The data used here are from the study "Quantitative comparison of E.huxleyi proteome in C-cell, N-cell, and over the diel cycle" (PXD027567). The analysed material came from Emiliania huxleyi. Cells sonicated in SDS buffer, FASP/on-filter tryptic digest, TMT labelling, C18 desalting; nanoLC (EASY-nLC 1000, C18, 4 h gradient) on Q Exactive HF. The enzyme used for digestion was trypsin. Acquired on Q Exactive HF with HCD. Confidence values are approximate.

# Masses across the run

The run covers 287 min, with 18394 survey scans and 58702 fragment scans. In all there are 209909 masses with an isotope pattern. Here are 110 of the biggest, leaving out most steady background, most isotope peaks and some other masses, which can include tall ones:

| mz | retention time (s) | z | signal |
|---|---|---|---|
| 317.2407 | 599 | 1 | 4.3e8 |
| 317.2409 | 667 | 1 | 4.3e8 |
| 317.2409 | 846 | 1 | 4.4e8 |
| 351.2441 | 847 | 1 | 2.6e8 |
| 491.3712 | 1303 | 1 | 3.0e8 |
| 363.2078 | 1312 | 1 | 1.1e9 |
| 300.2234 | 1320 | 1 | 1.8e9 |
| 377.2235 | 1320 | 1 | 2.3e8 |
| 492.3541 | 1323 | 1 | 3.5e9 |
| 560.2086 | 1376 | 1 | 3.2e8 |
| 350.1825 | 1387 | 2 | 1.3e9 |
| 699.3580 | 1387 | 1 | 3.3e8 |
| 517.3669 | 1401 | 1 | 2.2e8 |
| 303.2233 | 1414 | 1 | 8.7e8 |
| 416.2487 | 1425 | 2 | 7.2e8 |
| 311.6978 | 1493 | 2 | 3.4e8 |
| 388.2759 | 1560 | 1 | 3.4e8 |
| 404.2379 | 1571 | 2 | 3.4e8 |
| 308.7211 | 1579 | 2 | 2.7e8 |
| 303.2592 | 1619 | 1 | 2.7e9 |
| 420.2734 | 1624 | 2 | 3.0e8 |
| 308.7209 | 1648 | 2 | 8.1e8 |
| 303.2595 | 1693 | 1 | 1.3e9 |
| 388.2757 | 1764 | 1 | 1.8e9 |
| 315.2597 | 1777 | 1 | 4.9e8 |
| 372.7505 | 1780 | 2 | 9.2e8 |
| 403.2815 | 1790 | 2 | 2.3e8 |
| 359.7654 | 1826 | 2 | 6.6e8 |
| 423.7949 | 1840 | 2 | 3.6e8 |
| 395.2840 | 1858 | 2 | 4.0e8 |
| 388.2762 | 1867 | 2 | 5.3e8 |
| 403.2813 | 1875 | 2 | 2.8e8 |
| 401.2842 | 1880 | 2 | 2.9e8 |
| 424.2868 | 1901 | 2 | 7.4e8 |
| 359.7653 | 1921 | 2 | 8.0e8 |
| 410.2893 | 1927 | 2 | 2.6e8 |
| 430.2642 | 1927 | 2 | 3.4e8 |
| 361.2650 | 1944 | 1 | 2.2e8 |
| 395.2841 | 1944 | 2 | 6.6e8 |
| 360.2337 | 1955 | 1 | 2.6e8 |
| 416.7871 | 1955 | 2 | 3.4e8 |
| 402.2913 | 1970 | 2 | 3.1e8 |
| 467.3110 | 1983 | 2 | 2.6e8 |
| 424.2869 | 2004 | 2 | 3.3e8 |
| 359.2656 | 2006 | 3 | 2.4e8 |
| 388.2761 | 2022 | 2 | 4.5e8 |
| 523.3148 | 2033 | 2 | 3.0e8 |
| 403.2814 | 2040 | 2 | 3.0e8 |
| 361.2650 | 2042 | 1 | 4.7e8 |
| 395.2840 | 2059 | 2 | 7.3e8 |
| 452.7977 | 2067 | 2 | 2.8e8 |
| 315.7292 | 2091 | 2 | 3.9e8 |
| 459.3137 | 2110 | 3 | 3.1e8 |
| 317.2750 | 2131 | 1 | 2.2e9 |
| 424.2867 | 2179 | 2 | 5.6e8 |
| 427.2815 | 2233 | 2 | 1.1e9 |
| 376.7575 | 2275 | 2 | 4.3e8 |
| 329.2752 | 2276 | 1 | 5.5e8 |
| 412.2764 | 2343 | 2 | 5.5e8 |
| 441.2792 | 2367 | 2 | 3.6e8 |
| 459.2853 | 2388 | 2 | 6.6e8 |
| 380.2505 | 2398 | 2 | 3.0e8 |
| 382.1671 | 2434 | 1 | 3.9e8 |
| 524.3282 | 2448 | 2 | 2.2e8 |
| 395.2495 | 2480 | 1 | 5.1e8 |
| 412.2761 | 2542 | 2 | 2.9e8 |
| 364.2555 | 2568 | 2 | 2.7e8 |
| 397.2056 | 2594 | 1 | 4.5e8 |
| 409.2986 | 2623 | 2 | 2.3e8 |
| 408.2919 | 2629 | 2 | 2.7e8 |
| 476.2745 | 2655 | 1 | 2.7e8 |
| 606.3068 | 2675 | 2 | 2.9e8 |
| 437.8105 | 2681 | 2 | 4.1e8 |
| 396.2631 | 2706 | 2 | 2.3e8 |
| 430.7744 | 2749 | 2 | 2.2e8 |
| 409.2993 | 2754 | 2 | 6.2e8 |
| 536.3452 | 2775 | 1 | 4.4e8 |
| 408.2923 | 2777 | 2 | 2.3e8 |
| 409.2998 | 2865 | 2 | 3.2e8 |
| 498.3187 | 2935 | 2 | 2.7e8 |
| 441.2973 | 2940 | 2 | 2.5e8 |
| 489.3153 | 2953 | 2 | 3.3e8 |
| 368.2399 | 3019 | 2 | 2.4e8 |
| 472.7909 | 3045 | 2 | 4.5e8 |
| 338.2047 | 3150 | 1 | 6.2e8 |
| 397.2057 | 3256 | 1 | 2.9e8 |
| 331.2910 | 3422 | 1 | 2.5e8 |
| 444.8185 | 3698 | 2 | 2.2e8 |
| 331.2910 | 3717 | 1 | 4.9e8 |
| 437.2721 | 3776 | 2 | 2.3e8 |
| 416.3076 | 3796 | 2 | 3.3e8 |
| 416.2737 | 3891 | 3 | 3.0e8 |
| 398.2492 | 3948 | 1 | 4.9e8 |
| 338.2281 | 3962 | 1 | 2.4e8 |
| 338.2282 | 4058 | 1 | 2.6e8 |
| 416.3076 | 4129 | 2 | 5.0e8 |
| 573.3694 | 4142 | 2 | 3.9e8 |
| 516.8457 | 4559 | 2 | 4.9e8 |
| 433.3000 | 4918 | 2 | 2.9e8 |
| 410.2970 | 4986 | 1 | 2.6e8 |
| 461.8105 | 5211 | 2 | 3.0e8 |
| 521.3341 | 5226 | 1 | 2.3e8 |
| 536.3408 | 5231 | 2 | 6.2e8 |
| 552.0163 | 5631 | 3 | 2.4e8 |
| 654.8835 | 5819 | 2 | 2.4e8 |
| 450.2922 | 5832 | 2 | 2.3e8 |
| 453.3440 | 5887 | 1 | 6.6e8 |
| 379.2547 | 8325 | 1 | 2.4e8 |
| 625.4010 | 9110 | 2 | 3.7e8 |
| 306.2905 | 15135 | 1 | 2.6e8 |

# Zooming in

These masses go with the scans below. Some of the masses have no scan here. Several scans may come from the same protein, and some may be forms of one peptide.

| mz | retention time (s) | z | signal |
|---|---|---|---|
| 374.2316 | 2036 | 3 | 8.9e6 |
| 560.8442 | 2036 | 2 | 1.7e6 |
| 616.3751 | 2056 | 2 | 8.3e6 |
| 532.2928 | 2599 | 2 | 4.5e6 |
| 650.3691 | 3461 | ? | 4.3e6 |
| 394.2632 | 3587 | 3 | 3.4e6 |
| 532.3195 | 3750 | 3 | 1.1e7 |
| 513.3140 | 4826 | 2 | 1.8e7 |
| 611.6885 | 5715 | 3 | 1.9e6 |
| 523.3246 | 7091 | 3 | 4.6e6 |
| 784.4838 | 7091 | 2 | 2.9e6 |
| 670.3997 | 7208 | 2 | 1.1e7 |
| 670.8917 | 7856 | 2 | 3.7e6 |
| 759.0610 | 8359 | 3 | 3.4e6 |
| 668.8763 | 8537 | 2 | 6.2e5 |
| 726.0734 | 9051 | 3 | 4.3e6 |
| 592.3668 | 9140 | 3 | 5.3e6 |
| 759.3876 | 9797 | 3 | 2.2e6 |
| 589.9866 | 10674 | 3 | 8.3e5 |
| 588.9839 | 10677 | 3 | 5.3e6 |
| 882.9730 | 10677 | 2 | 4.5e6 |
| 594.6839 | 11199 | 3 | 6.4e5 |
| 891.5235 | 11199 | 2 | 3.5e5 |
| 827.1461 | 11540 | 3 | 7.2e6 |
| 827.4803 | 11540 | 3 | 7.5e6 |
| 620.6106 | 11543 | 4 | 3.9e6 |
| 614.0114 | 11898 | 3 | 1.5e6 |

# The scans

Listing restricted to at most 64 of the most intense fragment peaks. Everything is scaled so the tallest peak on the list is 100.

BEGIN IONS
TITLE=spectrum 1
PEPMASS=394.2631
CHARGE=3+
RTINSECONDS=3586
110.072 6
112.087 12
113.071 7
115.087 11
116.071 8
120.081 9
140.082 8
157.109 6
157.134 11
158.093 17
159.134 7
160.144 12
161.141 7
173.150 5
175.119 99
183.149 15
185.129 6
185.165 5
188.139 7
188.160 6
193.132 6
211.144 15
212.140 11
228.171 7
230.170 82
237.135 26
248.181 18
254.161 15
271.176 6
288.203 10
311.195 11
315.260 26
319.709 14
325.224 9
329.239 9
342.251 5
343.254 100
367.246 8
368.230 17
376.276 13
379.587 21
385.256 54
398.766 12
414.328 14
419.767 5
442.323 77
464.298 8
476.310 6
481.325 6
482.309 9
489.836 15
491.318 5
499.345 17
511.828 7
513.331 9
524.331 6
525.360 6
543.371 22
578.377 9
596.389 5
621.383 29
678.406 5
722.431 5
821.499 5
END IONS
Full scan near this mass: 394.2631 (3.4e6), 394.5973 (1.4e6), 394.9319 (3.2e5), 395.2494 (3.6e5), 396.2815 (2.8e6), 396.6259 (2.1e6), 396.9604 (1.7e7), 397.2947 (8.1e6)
Peak assignments:
y1: 175.119
y2: 288.203
y3: 385.256
y3++: 193.132
y5++: 319.709
y7++: 419.767
b1: 343.254
b2: 442.323
b3: 543.371
b5++: 398.766
y1-H2O: 157.109
y1-NH3: 158.093
y2-NH3: 271.176
y3-H2O: 367.246
y3-NH3: 368.230
y4-NH3: 524.331
y5-NH3: 621.383
y5-NH3++: 311.195
y6-NH3: 722.431
y7-NH3: 821.499
b3-H2O: 525.360
a1: 315.260
a2: 414.328
int(PL-CO): 183.149
int(PL): 211.144
int(PR): 254.161
int(PRPL): 464.298
Imm-R-NH3: 112.087
intact tag: 230.170
First choice: [TMT6plex]-LVTPRPLR, 99%
Source protein: Ferredoxin--nitrite reductase, chloroplastic (EHUX00137_LOCUS34671, A0A7S3T9R2)

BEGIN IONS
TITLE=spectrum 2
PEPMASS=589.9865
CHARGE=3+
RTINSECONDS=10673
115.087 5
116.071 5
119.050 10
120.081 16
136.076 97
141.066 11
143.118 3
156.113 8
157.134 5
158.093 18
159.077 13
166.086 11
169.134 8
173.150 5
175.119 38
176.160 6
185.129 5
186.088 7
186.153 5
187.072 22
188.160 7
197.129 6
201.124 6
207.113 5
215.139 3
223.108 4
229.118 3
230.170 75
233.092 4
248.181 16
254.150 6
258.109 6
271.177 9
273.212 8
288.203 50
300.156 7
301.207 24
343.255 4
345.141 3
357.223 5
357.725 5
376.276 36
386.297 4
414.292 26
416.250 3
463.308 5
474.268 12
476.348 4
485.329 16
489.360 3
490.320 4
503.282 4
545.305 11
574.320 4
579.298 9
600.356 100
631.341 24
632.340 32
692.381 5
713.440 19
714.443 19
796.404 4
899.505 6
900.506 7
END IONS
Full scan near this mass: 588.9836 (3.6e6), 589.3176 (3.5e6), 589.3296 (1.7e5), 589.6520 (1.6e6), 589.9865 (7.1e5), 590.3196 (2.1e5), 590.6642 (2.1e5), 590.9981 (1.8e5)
Peak assignments:
y1: 175.119
y2: 288.203
y4: 474.268
y5: 545.305
y6: 632.340
b1: 301.207
b2: 414.292
b3: 485.329
b4: 600.356
b5: 713.440
b7: 899.505
y1-NH3: 158.093
y2-NH3: 271.177
a1: 273.212
a2: 386.297
int(SA-H2O): 141.066
int(IA-CO): 157.134
int(SA): 159.077
int(IA): 185.129
int(AD): 187.072
int(DL-CO): 201.124
int(DL): 229.118
int(ADA): 258.109
int(IAD): 300.156
int(SAGE): 345.141
Imm-Y: 136.076
intact tag: 230.170
b5 isotope: 714.443
b7 isotope: 900.506
First choice: [TMT6plex]-AIADLADAYSAGEIR selected as M+3, 99%
Source protein: Ferredoxin--nitrite reductase, chloroplastic (EHUX00137_LOCUS34671, A0A7S3T9R2)

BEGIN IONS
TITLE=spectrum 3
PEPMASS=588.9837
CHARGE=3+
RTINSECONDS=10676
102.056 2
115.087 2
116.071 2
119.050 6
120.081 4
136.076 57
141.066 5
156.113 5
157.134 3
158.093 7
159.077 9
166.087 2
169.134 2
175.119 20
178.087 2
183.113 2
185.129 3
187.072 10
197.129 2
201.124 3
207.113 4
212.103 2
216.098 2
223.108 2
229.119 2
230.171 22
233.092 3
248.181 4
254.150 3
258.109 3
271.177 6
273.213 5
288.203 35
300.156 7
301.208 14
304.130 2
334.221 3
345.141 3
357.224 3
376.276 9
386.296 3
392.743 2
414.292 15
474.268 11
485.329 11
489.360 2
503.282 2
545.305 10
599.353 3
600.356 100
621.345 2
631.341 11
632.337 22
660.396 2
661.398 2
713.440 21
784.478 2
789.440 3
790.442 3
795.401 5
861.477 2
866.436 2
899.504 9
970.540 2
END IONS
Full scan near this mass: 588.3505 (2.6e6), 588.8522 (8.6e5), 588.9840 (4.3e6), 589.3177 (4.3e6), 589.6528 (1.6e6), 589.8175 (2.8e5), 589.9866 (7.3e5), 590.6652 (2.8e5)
Peak assignments:
y1: 175.119
y2: 288.203
y4: 474.268
y5: 545.305
y6: 632.337
y7: 795.401
y8: 866.436
b1: 301.208
b2: 414.292
b3: 485.329
b4: 600.356
b5: 713.440
b6: 784.478
b7: 899.504
b8: 970.540
y1-NH3: 158.093
y2-NH3: 271.177
a1: 273.213
a2: 386.296
int(SA-H2O): 141.066
int(IA-CO): 157.134
int(SA): 159.077
int(IA): 185.129
int(AD): 187.072
int(DL-CO): 201.124
int(SAG): 216.098
int(DL): 229.119
int(ADA): 258.109
int(IAD): 300.156
int(SAGE): 345.141
Imm-E: 102.056
Imm-Y: 136.076
intact tag: 230.171
First choice: [TMT6plex]-AIADLADAYSAGEIR, 99%
Source protein: Ferredoxin--nitrite reductase, chloroplastic (EHUX00137_LOCUS34671, A0A7S3T9R2)

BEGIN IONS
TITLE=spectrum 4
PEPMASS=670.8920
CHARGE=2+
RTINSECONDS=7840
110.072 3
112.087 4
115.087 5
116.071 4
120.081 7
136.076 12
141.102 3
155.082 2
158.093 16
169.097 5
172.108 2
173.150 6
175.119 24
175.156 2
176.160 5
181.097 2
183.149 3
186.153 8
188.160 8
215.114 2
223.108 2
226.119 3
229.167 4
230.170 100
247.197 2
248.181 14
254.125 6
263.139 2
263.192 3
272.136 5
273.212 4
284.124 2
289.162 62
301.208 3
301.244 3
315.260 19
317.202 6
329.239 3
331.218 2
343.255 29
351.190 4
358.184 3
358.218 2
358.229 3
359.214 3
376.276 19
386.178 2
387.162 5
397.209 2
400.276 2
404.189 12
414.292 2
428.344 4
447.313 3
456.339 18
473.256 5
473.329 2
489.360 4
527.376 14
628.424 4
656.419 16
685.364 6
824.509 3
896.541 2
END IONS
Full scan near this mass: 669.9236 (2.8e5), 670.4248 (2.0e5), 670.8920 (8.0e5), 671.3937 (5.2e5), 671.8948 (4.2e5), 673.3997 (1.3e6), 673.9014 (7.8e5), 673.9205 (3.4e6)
Peak assignments:
y1: 175.119
y3: 289.162
y4: 404.189
y7: 685.364
b1: 343.255
b2: 456.339
b3: 527.376
b4: 656.419
b6: 824.509
y1-NH3: 158.093
y2-NH3: 215.114
y3-NH3: 272.136
y4-H2O: 386.178
y4-NH3: 387.162
a1: 315.260
a2: 428.344
a4: 628.424
int(PA-CO): 141.102
int(PA): 169.097
int(PALN[Deamidated]): 397.209
Imm-R-NH3: 112.087
intact tag: 230.170
First choice: [TMT6plex]-LLAEPALN[Deamidated]GGR, 99%
Source protein: Ferredoxin--nitrite reductase, chloroplastic (EHUX00137_LOCUS34671, A0A7S3T9R2)

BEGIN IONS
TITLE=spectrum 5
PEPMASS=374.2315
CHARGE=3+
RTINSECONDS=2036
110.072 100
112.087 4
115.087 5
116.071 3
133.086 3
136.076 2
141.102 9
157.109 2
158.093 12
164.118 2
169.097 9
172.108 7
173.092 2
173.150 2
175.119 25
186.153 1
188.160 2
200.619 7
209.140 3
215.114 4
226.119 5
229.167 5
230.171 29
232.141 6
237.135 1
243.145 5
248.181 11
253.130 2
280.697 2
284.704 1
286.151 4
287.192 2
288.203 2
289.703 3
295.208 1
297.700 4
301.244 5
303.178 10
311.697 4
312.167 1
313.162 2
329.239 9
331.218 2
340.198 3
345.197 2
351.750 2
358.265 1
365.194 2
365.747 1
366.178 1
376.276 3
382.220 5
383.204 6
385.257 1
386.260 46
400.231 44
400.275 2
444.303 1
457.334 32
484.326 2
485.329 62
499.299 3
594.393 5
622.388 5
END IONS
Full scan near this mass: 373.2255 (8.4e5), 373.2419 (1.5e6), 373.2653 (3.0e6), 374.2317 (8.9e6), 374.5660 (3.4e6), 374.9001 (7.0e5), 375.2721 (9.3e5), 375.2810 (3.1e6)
Peak assignments:
y1: 175.119
y2: 232.141
y3: 303.178
y4: 400.231
y4++: 200.619
y5: 499.299
b1: 329.239
b2: 386.260
b3: 485.329
b4: 622.388
b4++: 311.697
y1-H2O: 157.109
y1-NH3: 158.093
y2-NH3: 215.114
y3-NH3: 286.151
y4-H2O: 382.220
y4-NH3: 383.204
a1: 301.244
a2: 358.265
a3: 457.334
a4: 594.393
int(PA-CO): 141.102
int(PA): 169.097
int(VH-CO): 209.140
int(PAG): 226.119
int(VH): 237.135
Imm-H: 110.072
Imm-R-NH3: 112.087
intact tag: 230.171
First choice: [TMT6plex]-VGVHVPAGR, 99%
Source protein: Ferredoxin--nitrite reductase, chloroplastic (EHUX00137_LOCUS34671, A0A7S3T9R2)

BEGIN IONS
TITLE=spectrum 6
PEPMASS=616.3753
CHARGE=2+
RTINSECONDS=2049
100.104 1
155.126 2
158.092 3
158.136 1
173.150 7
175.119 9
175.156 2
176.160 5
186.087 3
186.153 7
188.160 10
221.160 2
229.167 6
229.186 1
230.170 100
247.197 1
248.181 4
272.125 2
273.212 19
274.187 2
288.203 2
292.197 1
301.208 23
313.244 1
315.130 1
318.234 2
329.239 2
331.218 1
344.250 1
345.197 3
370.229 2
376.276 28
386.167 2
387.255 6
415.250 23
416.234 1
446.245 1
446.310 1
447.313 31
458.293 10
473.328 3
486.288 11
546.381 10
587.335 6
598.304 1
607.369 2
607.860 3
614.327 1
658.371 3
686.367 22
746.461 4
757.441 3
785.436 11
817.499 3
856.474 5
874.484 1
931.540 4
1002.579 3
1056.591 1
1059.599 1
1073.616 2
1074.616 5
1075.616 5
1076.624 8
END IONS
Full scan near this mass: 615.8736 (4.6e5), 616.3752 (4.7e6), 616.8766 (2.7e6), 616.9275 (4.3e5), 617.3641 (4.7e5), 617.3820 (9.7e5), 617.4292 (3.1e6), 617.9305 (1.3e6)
Peak assignments:
y1: 376.276
y2: 447.313
y3: 546.381
y5: 746.461
y6: 817.499
y7: 931.540
b1: 301.208
b2: 415.250
b3: 486.288
b5: 686.367
b6: 785.436
b7: 856.474
b4-NH3: 598.304
a1: 273.212
a2: 387.255
a3: 458.293
a5: 658.371
a6: 757.441
precursor-H2O++: 607.369
precursor-NH3++: 607.860
int(NA-CO): 158.092
int(NA): 186.087
int(AEA): 272.125
int(NAE): 315.130
int(NAEA): 386.167
intact tag: 230.170
First choice: [TMT6plex]-ANAEAVAK[TMT6plex], 98%
Source protein: Ferredoxin--nitrite reductase, chloroplastic (EHUX00137_LOCUS34671, A0A7S3T9R2)

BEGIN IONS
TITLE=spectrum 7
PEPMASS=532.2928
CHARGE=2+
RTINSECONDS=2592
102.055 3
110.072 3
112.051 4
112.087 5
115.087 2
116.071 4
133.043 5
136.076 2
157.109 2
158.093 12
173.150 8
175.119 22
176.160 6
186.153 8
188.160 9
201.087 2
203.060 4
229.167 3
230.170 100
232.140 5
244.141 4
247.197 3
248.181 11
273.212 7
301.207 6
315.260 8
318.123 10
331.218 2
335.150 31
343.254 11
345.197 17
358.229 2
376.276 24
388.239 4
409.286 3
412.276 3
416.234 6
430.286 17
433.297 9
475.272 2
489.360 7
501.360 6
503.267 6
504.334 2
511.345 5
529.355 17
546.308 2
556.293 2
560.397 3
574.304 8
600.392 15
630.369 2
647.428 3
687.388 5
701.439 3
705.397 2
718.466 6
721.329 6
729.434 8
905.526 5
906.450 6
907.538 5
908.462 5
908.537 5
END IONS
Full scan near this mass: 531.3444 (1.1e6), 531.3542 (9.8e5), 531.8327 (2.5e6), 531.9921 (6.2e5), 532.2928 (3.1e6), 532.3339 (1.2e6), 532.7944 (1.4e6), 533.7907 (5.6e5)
Peak assignments:
y1: 175.119
y2: 335.150
y6: 721.329
b1: 343.254
b2: 430.286
b3: 529.355
b4: 600.392
b5: 729.434
y1-H2O: 157.109
y1-NH3: 158.093
y2-NH3: 318.123
b2-H2O: 412.276
b3-H2O: 511.345
a1: 315.260
a3: 501.360
a5: 701.439
Imm-E: 102.055
Imm-R-NH3: 112.087
Imm-C(cam): 133.043
intact tag: 230.170
First choice: [TMT6plex]-LSVAEC[Carbamidomethyl]R, 99%
Source protein: Ferredoxin--nitrite reductase, chloroplastic (EHUX00137_LOCUS34671, A0A7S3T9R2)

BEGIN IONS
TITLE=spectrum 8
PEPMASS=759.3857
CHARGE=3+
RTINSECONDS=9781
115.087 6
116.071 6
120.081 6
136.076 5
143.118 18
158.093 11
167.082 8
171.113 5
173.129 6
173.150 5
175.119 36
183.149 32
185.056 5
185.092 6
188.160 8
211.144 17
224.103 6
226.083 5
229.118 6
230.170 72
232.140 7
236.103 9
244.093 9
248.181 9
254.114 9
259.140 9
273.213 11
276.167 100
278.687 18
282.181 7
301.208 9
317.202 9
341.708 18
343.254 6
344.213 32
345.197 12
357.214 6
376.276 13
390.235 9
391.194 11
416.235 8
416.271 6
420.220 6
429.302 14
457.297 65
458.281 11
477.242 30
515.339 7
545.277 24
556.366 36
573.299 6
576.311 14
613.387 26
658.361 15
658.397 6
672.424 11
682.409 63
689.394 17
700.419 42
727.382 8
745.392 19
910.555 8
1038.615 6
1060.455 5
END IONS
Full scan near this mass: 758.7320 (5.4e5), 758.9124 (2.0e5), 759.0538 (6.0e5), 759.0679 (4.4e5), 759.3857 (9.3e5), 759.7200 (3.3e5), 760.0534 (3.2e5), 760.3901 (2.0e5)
Peak assignments:
y1: 175.119
y2: 276.167
y3: 391.194
b1: 344.213
b2: 457.297
b3: 556.366
b4: 613.387
b5: 700.419
b7: 910.555
b9: 1038.615
y1-NH3: 158.093
y2-NH3: 259.140
y5-CH4SO: 573.299
y9-CH4SO: 1060.455
b5-H2O: 682.409
a2: 429.302
a5: 672.424
int(GI-CO): 143.118
int(SP-H2O): 167.082
int(GI): 171.113
int(PL-CO): 183.149
int(SP): 185.092
int(PL): 211.144
int(ID): 229.118
int(DQ): 244.093
int(PLA): 282.181
int(LVGS): 357.214
intact tag: 230.170
First choice: [TMT6plex]-NLVGSPLAGIDDQEM[Oxidation]VDTR selected as M+1, 85%; [TMT6plex]-NLVGSPLAGIDDQ[Deamidated]EM[Oxidation]VDTR, 10%
The 1 Da shift has two readings: isotope or deamidation.
Source protein: Ferredoxin--nitrite reductase, chloroplastic (EHUX00137_LOCUS34671, A0A7S3T9R2)

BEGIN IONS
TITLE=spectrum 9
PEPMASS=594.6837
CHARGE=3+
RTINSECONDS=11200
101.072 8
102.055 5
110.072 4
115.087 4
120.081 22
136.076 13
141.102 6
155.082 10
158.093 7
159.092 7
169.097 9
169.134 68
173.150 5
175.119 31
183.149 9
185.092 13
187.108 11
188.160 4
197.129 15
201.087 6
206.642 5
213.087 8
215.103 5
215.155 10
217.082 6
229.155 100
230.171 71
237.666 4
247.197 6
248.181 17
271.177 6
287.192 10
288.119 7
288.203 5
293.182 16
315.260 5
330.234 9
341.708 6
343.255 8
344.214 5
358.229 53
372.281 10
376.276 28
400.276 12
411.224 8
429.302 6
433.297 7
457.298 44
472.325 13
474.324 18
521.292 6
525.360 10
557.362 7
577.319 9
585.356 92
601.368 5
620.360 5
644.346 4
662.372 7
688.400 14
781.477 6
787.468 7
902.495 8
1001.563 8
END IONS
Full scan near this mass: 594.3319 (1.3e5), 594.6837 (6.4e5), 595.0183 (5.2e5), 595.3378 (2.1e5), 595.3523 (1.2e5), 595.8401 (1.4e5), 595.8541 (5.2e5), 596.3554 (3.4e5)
Peak assignments:
y1: 175.119
y2: 288.203
y4: 472.325
y5: 601.368
y6: 688.400
y7: 787.468
y8: 902.495
y9: 1001.563
b1: 358.229
b2: 457.298
b3: 585.356
b5: 781.477
y1-NH3: 158.093
y2-NH3: 271.177
a1: 330.234
a2: 429.302
a3: 557.362
int(SEA): 288.119
int(PVVD): 411.224
Imm-Q: 101.072
Imm-E: 102.055
intact tag: 230.171
First choice: [TMT6plex]-QVQPVVDVSEAILR, 99%
Source protein: Ferredoxin--nitrite reductase, chloroplastic (EHUX00137_LOCUS34671, A0A7S3T9R2)

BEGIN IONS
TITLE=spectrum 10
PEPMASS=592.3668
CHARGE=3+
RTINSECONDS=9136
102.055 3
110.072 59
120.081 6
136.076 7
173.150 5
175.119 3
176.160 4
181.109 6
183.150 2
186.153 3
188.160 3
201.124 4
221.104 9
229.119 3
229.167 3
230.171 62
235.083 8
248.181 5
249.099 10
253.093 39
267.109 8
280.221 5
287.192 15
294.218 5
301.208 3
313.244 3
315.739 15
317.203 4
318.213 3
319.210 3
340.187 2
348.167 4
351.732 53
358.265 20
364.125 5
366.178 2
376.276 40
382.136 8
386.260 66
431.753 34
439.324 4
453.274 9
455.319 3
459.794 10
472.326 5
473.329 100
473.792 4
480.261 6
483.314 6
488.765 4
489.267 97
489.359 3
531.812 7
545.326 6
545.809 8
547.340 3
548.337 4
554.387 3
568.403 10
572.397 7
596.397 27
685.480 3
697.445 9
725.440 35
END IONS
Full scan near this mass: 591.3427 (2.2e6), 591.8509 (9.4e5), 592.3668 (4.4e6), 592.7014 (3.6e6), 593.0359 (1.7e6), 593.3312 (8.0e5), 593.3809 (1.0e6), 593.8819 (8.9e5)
Peak assignments:
y1: 376.276
y2: 473.329
y3: 572.397
y4: 685.480
b1: 287.192
b2: 386.260
b3: 483.314
b4: 596.397
b5: 725.440
b6++: 431.753
b7++: 489.267
b8++: 545.809
y3-H2O: 554.387
b7-H2O++: 480.261
a2: 358.265
a3: 455.319
a4: 568.403
a5: 697.445
int(DI-CO): 201.124
int(DI): 229.119
int(EH-H2O): 249.099
int(HD): 253.093
int(EH): 267.109
int(PLE): 340.187
int(EHD-H2O): 364.125
int(HDI): 366.178
int(EHD): 382.136
Imm-E: 102.055
Imm-H: 110.072
intact tag: 230.171
First choice: [TMT6plex]-GVPLEHDILVPK[TMT6plex], 99%
Source protein: Ferredoxin--nitrite reductase, chloroplastic (EHUX00137_LOCUS34671, A0A7S3T9R2)

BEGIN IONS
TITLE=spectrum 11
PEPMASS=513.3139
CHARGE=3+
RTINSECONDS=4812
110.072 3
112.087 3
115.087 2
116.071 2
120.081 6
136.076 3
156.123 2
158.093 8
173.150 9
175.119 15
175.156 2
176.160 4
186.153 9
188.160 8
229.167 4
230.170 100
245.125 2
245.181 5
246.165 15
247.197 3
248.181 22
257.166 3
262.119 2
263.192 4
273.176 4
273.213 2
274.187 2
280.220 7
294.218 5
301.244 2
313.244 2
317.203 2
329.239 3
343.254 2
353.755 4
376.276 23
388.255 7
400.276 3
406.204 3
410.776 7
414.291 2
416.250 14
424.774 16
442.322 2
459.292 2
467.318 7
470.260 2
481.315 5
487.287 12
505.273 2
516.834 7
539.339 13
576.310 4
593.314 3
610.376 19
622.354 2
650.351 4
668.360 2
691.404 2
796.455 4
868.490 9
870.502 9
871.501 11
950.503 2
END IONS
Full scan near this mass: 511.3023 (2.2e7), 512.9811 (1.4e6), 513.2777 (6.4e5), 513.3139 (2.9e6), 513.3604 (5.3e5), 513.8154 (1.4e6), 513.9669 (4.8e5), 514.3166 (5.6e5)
Peak assignments:
y1: 175.119
y4: 406.204
y5: 505.273
y6: 576.310
y9: 950.503
b1++: 294.218
b3++: 424.774
b4++: 481.315
b5++: 516.834
y1-NH3: 158.093
y2-NH3: 245.125
Imm-R-NH3: 112.087
Imm-F: 120.081
intact tag: 230.170
First choice: [TMT6plex]-K[TMT6plex]FNIAVSGSR selected as M+1, 99%
Source protein: Ferredoxin--nitrite reductase, chloroplastic (EHUX00137_LOCUS34671, A0A7S3T9R2)

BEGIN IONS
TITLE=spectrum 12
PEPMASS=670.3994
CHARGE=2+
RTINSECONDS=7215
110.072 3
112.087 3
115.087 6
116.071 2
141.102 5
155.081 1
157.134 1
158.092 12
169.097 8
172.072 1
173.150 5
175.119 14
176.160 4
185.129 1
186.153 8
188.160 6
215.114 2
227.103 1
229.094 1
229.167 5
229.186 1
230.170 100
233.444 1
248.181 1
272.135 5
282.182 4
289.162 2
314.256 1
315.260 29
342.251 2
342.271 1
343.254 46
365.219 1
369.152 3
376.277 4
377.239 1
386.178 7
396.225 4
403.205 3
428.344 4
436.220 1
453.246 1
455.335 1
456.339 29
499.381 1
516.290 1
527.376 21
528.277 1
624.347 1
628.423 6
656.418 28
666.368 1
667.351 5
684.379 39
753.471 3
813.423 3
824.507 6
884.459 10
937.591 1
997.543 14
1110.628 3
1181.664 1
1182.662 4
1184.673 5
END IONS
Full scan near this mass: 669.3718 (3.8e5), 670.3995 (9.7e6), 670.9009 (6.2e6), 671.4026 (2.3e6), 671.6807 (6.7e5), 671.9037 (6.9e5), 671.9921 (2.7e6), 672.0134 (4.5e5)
Compared with scan 4, the neutral mass is about 0.99 Da lighter. Shared peaks include scan 4's b1, b2, b3, b4, b6, y1 and y3. Shifted by that mass: that scan's y4 to 403.205, y7 to 684.379.
Peak assignments:
y1: 175.119
y3: 289.162
y4: 403.205
y5: 516.290
y7: 684.379
y8: 813.423
y9: 884.459
y10: 997.543
b1: 343.254
b2: 456.339
b3: 527.376
b4: 656.418
b5: 753.471
b6: 824.507
b7: 937.591
y1-NH3: 158.092
y2-NH3: 215.114
y3-NH3: 272.135
y4-NH3: 386.178
y7-NH3: 667.351
a1: 315.260
a2: 428.344
a3: 499.381
a4: 628.423
int(PA-CO): 141.102
int(LA-CO): 157.134
int(PA): 169.097
int(NG): 172.072
int(LA): 185.129
int(EP): 227.103
int(NGG): 229.094
int(PAL): 282.182
int(PALN): 396.225
int(PALNG): 453.246
Imm-R-NH3: 112.087
intact tag: 230.170
First choice: [TMT6plex]-LLAEPALNGGR, 99%
Source protein: Ferredoxin--nitrite reductase, chloroplastic (EHUX00137_LOCUS34671, A0A7S3T9R2)

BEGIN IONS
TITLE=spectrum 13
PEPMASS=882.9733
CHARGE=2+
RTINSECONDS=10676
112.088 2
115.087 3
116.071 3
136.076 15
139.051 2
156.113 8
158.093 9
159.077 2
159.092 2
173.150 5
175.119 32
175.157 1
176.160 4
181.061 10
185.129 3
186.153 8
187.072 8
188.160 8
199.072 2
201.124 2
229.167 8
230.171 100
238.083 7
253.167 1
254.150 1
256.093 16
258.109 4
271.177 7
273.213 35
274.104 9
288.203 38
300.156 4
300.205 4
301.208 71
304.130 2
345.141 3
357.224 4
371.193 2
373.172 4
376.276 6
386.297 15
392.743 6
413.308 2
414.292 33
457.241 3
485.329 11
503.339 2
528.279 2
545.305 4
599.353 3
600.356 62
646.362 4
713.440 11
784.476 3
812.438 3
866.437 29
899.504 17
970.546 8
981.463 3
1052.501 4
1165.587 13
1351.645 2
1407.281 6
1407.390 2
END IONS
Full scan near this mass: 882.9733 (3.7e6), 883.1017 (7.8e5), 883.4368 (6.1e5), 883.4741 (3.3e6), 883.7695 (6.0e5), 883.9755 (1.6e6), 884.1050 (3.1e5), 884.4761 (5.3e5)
The same neutral mass as scan 3, in a different charge state and at about the same time. Shared peaks include scan 3's b5, b6, b7, b8, y1, y2, y5 and y8.
Peak assignments:
y1: 175.119
y2: 288.203
y5: 545.305
y8: 866.437
y9: 981.463
y10: 1052.501
y11: 1165.587
y13: 1351.645
b1: 301.208
b2: 414.292
b3: 485.329
b4: 600.356
b5: 713.440
b6: 784.476
b7: 899.504
b8: 970.546
y1-NH3: 158.093
y2-NH3: 271.177
y4-NH3: 457.241
y5-NH3: 528.279
a1: 273.213
a2: 386.297
int(SA): 159.077
int(IA): 185.129
int(AD): 187.072
int(ADA): 258.109
int(IAD): 300.156
int(SAGE): 345.141
int(ADLA): 371.193
Imm-R-NH3: 112.088
Imm-Y: 136.076
intact tag: 230.171
First choice: [TMT6plex]-AIADLADAYSAGEIR, 99%
Source protein: Ferredoxin--nitrite reductase, chloroplastic (EHUX00137_LOCUS34671, A0A7S3T9R2)

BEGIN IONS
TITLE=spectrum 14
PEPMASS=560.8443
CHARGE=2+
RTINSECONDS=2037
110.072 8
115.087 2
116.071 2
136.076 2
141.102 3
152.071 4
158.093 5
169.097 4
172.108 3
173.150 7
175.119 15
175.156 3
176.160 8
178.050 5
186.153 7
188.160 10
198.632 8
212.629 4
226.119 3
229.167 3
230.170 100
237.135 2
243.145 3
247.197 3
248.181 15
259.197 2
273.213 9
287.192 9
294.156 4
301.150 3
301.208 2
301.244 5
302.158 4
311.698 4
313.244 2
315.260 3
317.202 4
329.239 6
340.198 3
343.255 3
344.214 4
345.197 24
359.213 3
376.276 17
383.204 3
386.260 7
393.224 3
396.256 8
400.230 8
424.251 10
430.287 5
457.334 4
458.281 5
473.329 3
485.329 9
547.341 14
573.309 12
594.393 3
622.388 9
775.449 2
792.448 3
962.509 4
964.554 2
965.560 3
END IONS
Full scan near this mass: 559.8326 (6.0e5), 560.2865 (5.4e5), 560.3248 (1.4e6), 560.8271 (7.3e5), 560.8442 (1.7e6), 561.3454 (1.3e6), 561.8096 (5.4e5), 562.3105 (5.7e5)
The same neutral mass as scan 5, in a different charge state and at about the same time. Shared peaks include scan 5's b1, b2, b3, b4, b4++, y1 and y4.
Peak assignments:
y1: 175.119
y4: 400.230
y8: 792.448
b1: 329.239
b2: 386.260
b3: 485.329
b4: 622.388
b4++: 311.698
y1-NH3: 158.093
y4-NH3: 383.204
a1: 301.244
a3: 457.334
a4: 594.393
Imm-H: 110.072
intact tag: 230.170
First choice: [TMT6plex]-VGVHVPAGR, 98%
Source protein: Ferredoxin--nitrite reductase, chloroplastic (EHUX00137_LOCUS34671, A0A7S3T9R2)

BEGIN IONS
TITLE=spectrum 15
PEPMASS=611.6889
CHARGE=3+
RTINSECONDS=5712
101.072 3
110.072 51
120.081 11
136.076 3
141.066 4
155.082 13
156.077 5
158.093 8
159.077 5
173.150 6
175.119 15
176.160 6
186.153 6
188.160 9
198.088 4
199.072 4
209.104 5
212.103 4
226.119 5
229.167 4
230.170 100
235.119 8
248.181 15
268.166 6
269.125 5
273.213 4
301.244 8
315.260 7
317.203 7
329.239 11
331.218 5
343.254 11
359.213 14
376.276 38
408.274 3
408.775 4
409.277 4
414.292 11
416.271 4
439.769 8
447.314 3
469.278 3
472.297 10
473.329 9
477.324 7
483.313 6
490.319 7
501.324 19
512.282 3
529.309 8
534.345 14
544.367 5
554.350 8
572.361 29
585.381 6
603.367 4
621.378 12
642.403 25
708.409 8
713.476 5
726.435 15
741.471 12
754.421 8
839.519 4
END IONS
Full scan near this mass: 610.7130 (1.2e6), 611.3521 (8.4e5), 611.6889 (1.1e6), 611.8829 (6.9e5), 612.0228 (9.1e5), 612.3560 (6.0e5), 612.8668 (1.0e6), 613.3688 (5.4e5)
Peak assignments:
y1: 175.119
y5: 529.309
y7: 754.421
b1: 359.213
b2: 472.297
b3: 585.381
b4: 642.403
b5: 741.471
b6++: 439.769
y1-NH3: 158.093
y5-NH3: 512.282
a1: 331.218
a5: 713.476
int(PGL): 268.166
Imm-Q: 101.072
Imm-H: 110.072
intact tag: 230.170
First choice: [TMT6plex]-ELLGVHAQPQPGLSR selected as M+2, 99%
Source protein: Ferredoxin--nitrite reductase, chloroplastic (EHUX00137_LOCUS34671, A0A7S3T9R2)

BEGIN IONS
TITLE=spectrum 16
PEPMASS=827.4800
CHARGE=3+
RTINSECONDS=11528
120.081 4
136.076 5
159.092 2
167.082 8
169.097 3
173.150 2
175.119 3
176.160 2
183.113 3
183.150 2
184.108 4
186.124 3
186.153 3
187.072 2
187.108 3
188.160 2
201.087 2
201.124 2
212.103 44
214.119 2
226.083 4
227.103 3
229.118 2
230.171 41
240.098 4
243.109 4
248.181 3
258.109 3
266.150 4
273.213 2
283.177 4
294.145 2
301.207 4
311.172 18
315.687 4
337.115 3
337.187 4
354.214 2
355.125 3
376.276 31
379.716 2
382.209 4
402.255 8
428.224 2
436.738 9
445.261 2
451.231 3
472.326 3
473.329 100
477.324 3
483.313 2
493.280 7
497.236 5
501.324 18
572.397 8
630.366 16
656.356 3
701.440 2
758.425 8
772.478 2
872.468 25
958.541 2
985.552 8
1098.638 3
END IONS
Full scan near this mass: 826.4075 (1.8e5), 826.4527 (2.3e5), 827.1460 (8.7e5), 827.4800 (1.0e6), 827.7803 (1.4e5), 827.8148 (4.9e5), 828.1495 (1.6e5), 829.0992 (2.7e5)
Peak assignments:
y1: 376.276
y2: 473.329
y3: 572.397
y4: 701.440
y5: 772.478
y7: 958.541
b1: 301.207
b2: 402.255
b3: 501.324
b4: 630.366
b5: 758.425
b6: 872.468
b7: 985.552
b8: 1098.638
b3-H2O: 483.313
a1: 273.213
int(TV-H2O): 183.113
int(PN-CO): 184.108
int(NV-CO): 186.124
int(AD): 187.072
int(AE): 201.087
int(TV): 201.124
int(PN): 212.103
int(NV): 214.119
int(VE): 229.118
int(EQ-H2O): 240.098
int(QN): 243.109
int(EQ): 258.109
int(PNV): 311.172
int(PNVA): 382.209
int(PNVAD): 497.236
intact tag: 230.171
First choice: [TMT6plex]-ATVEQNIILPNVADAEVPK[TMT6plex] selected as M+1, 99%
Source protein: Ferredoxin--nitrite reductase, chloroplastic (EHUX00137_LOCUS34671, A0A7S3T9R2)

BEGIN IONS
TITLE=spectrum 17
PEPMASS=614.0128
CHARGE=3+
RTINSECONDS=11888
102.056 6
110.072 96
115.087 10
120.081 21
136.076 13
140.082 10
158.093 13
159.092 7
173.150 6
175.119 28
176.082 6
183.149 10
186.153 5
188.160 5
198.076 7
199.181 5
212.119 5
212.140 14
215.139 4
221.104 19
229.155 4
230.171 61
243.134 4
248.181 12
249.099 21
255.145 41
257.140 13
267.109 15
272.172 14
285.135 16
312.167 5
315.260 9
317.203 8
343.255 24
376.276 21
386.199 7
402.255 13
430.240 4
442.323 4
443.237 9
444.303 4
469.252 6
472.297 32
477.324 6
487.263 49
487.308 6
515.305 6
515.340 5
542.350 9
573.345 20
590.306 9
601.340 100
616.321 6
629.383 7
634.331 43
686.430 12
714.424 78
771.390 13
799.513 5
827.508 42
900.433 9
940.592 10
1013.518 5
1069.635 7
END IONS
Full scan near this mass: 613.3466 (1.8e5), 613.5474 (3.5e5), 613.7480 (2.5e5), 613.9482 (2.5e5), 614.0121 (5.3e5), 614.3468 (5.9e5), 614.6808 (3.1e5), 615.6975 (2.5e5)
Peak assignments:
y1: 175.119
y2: 272.172
y4: 430.240
y5: 487.263
y6: 634.331
y7: 771.390
y7++: 386.199
y8: 900.433
y9: 1013.518
b1: 343.255
b2: 472.297
b3: 601.340
b4: 714.424
b5: 827.508
b6: 940.592
b7: 1069.635
y1-NH3: 158.093
y2-NH3: 255.145
y5-H2O: 469.252
y6-H2O: 616.321
a1: 315.260
a2: 444.303
a3: 573.345
a4: 686.430
a5: 799.513
int(EL-CO): 215.139
int(EL): 243.134
int(EH-H2O): 249.099
int(HF-CO): 257.140
int(EH): 267.109
int(HF): 285.135
Imm-E: 102.056
Imm-H: 110.072
Imm-F: 120.081
intact tag: 230.171
First choice: [TMT6plex]-LEELIIEHFGGTPR, 99%
Source protein: Ferredoxin--nitrite reductase, chloroplastic (EHUX00137_LOCUS34671, A0A7S3T9R2)

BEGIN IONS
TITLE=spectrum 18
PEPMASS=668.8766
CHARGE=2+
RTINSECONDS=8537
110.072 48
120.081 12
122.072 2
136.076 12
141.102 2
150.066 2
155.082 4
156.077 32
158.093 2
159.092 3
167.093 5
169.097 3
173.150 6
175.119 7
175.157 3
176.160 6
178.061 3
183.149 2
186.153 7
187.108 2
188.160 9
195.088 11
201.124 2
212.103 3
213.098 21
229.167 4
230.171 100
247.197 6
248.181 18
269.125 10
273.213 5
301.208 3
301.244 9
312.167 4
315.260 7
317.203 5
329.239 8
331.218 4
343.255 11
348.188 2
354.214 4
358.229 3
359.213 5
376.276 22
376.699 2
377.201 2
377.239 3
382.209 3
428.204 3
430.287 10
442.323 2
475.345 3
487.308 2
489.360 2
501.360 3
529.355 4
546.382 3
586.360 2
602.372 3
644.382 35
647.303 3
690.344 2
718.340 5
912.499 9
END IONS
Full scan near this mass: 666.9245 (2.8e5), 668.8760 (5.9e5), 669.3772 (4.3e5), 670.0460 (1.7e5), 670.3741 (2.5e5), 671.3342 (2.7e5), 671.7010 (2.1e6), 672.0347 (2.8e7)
Peak assignments:
y1: 156.077
y2: 213.098
y3: 312.167
b1: 343.255
b2: 430.287
b3: 529.355
b4: 644.382
b7: 912.499
y2-H2O: 195.088
a1: 315.260
a3: 501.360
int(PGN): 269.125
int(PGNI): 382.209
Imm-H: 110.072
intact tag: 230.171
First choice: [TMT6plex]-LSVDPGNIVGH, 99%
Source protein: Ferredoxin--nitrite reductase, chloroplastic (EHUX00137_LOCUS34671, A0A7S3T9R2)

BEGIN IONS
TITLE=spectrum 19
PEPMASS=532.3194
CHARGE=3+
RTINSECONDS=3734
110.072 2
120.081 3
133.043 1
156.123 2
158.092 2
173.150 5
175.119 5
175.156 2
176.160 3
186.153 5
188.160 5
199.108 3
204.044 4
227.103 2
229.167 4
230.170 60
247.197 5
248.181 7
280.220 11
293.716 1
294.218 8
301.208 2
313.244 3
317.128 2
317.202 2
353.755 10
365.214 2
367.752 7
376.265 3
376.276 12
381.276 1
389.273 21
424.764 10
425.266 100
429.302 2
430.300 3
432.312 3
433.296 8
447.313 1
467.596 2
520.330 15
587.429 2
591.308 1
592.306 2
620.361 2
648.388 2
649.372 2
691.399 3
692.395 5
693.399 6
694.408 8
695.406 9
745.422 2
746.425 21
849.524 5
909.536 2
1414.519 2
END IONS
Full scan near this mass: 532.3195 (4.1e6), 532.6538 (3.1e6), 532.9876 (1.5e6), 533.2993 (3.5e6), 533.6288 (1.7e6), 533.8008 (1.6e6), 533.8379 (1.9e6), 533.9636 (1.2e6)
Peak assignments:
y1: 376.276
y2: 433.296
y3: 520.330
y4: 649.372
y5: 746.425
b1: 587.429
b1++: 294.218
b2++: 367.752
b3: 849.524
b3++: 425.266
int(PE-CO): 199.108
int(PE): 227.103
Imm-F: 120.081
intact tag: 230.170
First choice: [TMT6plex]-K[TMT6plex]FDPESGK[TMT6plex], 99%
Source protein: Ferredoxin--nitrite reductase, chloroplastic (EHUX00137_LOCUS34671, A0A7S3T9R2)

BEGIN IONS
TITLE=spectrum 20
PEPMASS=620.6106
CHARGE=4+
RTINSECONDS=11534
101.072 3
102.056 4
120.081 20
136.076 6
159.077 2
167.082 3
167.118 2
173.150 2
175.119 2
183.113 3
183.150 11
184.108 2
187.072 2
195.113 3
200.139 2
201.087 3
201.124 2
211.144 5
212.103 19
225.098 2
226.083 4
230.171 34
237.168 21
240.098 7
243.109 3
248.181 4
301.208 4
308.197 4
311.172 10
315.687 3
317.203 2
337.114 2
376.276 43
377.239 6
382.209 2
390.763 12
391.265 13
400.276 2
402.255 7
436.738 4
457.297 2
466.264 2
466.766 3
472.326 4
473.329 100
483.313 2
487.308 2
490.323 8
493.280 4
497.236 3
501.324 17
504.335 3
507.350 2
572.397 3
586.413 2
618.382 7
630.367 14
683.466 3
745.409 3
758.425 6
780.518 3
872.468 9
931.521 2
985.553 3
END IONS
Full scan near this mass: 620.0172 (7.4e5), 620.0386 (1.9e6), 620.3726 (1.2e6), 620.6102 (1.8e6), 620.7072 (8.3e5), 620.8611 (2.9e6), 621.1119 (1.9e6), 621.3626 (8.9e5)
Peak assignments:
y1: 376.276
y2: 473.329
y2++: 237.168
y3: 572.397
b1: 301.208
b2: 402.255
b3: 501.324
b4: 630.367
b5: 758.425
b6: 872.468
b7: 985.553
b3-H2O: 483.313
int(AD-CO): 159.077
int(TV-H2O): 183.113
int(LP-CO): 183.150
int(PN-CO): 184.108
int(AD): 187.072
int(AE): 201.087
int(TV): 201.124
int(LP): 211.144
int(PN): 212.103
int(QN): 243.109
int(PNV): 311.172
int(PNVA): 382.209
int(PNVAD): 497.236
Imm-Q: 101.072
Imm-E: 102.056
intact tag: 230.171
First choice: [TMT6plex]-ATVEQNIILPNVADAEVPK[TMT6plex], 99%
Source protein: Ferredoxin--nitrite reductase, chloroplastic (EHUX00137_LOCUS34671, A0A7S3T9R2)
Apparently also in the isolation window: [TMT6plex]-FLQQQGFPPLPK[TMT6plex] (3+), giving b2 490.323, y3 586.413, b3 618.382, y4 683.466, y5 780.518, b6 931.521

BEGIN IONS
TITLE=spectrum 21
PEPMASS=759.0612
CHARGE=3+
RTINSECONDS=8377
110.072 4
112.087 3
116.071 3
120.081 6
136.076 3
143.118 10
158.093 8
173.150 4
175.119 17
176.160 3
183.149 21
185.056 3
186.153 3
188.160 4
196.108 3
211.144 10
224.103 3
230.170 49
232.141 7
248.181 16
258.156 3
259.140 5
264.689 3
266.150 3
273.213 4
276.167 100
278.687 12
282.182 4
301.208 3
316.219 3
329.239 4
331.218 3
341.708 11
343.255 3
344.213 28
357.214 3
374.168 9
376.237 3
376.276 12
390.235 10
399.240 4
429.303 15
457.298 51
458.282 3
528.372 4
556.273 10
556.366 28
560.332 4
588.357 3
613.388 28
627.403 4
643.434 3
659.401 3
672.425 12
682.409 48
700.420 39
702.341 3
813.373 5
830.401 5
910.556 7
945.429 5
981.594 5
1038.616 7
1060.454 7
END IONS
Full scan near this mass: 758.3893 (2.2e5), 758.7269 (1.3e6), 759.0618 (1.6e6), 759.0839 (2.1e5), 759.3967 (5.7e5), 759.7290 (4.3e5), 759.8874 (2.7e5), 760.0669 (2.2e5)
Peak assignments:
y1: 175.119
y2: 276.167
b1: 344.213
b2: 457.298
b3: 556.366
b4: 613.388
b5: 700.420
b7: 910.556
b8: 981.594
b9: 1038.616
y1-NH3: 158.093
y2-H2O: 258.156
y2-NH3: 259.140
y3-NH3: 374.168
y6-CH4SO: 702.341
y7-CH4SO: 830.401
y8-CH4SO: 945.429
y9-CH4SO: 1060.454
b5-H2O: 682.409
a1: 316.219
a2: 429.303
a3: 528.372
a5: 672.425
int(PL-CO): 183.149
int(PL): 211.144
int(PLA): 282.182
int(LVGS): 357.214
Imm-R-NH3: 112.087
intact tag: 230.170
First choice: [TMT6plex]-NLVGSPLAGIDDQEM[Oxidation]VDTR, 90%
Source protein: Ferredoxin--nitrite reductase, chloroplastic (EHUX00137_LOCUS34671, A0A7S3T9R2)

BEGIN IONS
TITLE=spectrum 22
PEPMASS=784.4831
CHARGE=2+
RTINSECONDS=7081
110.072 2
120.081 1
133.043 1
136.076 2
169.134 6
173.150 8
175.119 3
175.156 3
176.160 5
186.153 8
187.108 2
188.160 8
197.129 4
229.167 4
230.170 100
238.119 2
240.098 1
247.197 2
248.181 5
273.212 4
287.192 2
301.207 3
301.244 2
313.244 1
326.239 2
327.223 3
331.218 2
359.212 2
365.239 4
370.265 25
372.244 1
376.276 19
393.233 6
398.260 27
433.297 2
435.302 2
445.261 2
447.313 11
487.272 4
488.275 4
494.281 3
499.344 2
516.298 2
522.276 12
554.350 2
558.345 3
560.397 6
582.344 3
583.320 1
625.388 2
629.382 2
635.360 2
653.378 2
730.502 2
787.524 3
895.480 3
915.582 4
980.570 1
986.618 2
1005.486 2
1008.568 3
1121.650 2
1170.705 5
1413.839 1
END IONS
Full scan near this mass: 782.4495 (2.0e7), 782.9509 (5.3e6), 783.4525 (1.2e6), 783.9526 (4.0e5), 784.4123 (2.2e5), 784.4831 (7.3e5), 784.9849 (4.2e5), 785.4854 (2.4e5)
Peak assignments:
y1: 376.276
y2: 447.313
y3: 560.397
y5: 730.502
y6: 787.524
y8: 915.582
y9: 986.618
y11: 1170.705
b1: 327.223
b2: 398.260
b4: 582.344
b5: 653.378
b9: 895.480
b10: 1008.568
b11: 1121.650
a2: 370.265
a4: 554.350
a5: 625.388
a10: 980.570
intact tag: 230.170
First choice: [TMT6plex]-PAPSAGAGGLLAK[TMT6plex], 99%
Source protein: Ferredoxin--nitrite reductase, chloroplastic (EHUX00137_LOCUS34671, A0A7S3T9R2)

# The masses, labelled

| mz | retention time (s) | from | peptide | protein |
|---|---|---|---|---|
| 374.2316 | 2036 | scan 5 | [TMT6plex]-VGVHVPAGR | Ferredoxin--nitrite reductase, chloroplastic (A0A7S3T9R2) |
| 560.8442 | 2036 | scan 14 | [TMT6plex]-VGVHVPAGR | Ferredoxin--nitrite reductase, chloroplastic (A0A7S3T9R2) |
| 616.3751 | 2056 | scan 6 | [TMT6plex]-ANAEAVAK[TMT6plex] | Ferredoxin--nitrite reductase, chloroplastic (A0A7S3T9R2) |
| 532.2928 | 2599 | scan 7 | [TMT6plex]-LSVAEC[Carbamidomethyl]R | Ferredoxin--nitrite reductase, chloroplastic (A0A7S3T9R2) |
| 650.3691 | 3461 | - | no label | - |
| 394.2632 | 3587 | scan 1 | [TMT6plex]-LVTPRPLR | Ferredoxin--nitrite reductase, chloroplastic (A0A7S3T9R2) |
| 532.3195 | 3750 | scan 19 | [TMT6plex]-K[TMT6plex]FDPESGK[TMT6plex] | Ferredoxin--nitrite reductase, chloroplastic (A0A7S3T9R2) |
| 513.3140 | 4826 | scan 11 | [TMT6plex]-K[TMT6plex]FNIAVSGSR selected as M+1 | Ferredoxin--nitrite reductase, chloroplastic (A0A7S3T9R2) |
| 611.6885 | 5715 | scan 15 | [TMT6plex]-ELLGVHAQPQPGLSR selected as M+2 | Ferredoxin--nitrite reductase, chloroplastic (A0A7S3T9R2) |
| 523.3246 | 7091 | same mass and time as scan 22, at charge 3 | [TMT6plex]-PAPSAGAGGLLAK[TMT6plex] | Ferredoxin--nitrite reductase, chloroplastic (A0A7S3T9R2) |
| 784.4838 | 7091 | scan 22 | [TMT6plex]-PAPSAGAGGLLAK[TMT6plex] | Ferredoxin--nitrite reductase, chloroplastic (A0A7S3T9R2) |
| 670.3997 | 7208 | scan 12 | [TMT6plex]-LLAEPALNGGR | Ferredoxin--nitrite reductase, chloroplastic (A0A7S3T9R2) |
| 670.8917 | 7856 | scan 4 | [TMT6plex]-LLAEPALN[Deamidated]GGR | Ferredoxin--nitrite reductase, chloroplastic (A0A7S3T9R2) |
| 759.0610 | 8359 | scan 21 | [TMT6plex]-NLVGSPLAGIDDQEM[Oxidation]VDTR | Ferredoxin--nitrite reductase, chloroplastic (A0A7S3T9R2) |
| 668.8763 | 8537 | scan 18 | [TMT6plex]-LSVDPGNIVGH | Ferredoxin--nitrite reductase, chloroplastic (A0A7S3T9R2) |
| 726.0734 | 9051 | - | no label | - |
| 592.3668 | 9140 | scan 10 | [TMT6plex]-GVPLEHDILVPK[TMT6plex] | Ferredoxin--nitrite reductase, chloroplastic (A0A7S3T9R2) |
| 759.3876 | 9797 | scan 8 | [TMT6plex]-NLVGSPLAGIDDQEM[Oxidation]VDTR selected as M+1 | Ferredoxin--nitrite reductase, chloroplastic (A0A7S3T9R2) |
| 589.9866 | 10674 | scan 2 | [TMT6plex]-AIADLADAYSAGEIR selected as M+3 | Ferredoxin--nitrite reductase, chloroplastic (A0A7S3T9R2) |
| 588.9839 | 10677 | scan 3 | [TMT6plex]-AIADLADAYSAGEIR | Ferredoxin--nitrite reductase, chloroplastic (A0A7S3T9R2) |
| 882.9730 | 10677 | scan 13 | [TMT6plex]-AIADLADAYSAGEIR | Ferredoxin--nitrite reductase, chloroplastic (A0A7S3T9R2) |
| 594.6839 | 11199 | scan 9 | [TMT6plex]-QVQPVVDVSEAILR | Ferredoxin--nitrite reductase, chloroplastic (A0A7S3T9R2) |
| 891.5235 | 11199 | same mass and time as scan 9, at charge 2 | [TMT6plex]-QVQPVVDVSEAILR | Ferredoxin--nitrite reductase, chloroplastic (A0A7S3T9R2) |
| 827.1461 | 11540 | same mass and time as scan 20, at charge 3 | [TMT6plex]-ATVEQNIILPNVADAEVPK[TMT6plex] | Ferredoxin--nitrite reductase, chloroplastic (A0A7S3T9R2) |
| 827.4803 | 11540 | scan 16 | [TMT6plex]-ATVEQNIILPNVADAEVPK[TMT6plex] selected as M+1 | Ferredoxin--nitrite reductase, chloroplastic (A0A7S3T9R2) |
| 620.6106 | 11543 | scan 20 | [TMT6plex]-ATVEQNIILPNVADAEVPK[TMT6plex] | Ferredoxin--nitrite reductase, chloroplastic (A0A7S3T9R2) |
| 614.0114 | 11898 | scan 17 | [TMT6plex]-LEELIIEHFGGTPR | Ferredoxin--nitrite reductase, chloroplastic (A0A7S3T9R2) |

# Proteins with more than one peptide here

- Scans 1, 2, 3, 4, 5, 6, 7, 8, 9, 10, 11, 12, 13, 14, 15, 16, 17, 18, 19, 20, 21 and 22: 16 peptides of Ferredoxin--nitrite reductase, chloroplastic (EHUX00137_LOCUS34671, A0A7S3T9R2). These scans cover residues 65-83, 113-122, 174-187, 247-333, 352-359, 365-372, 399-406 and 435-473 of its 481 residues.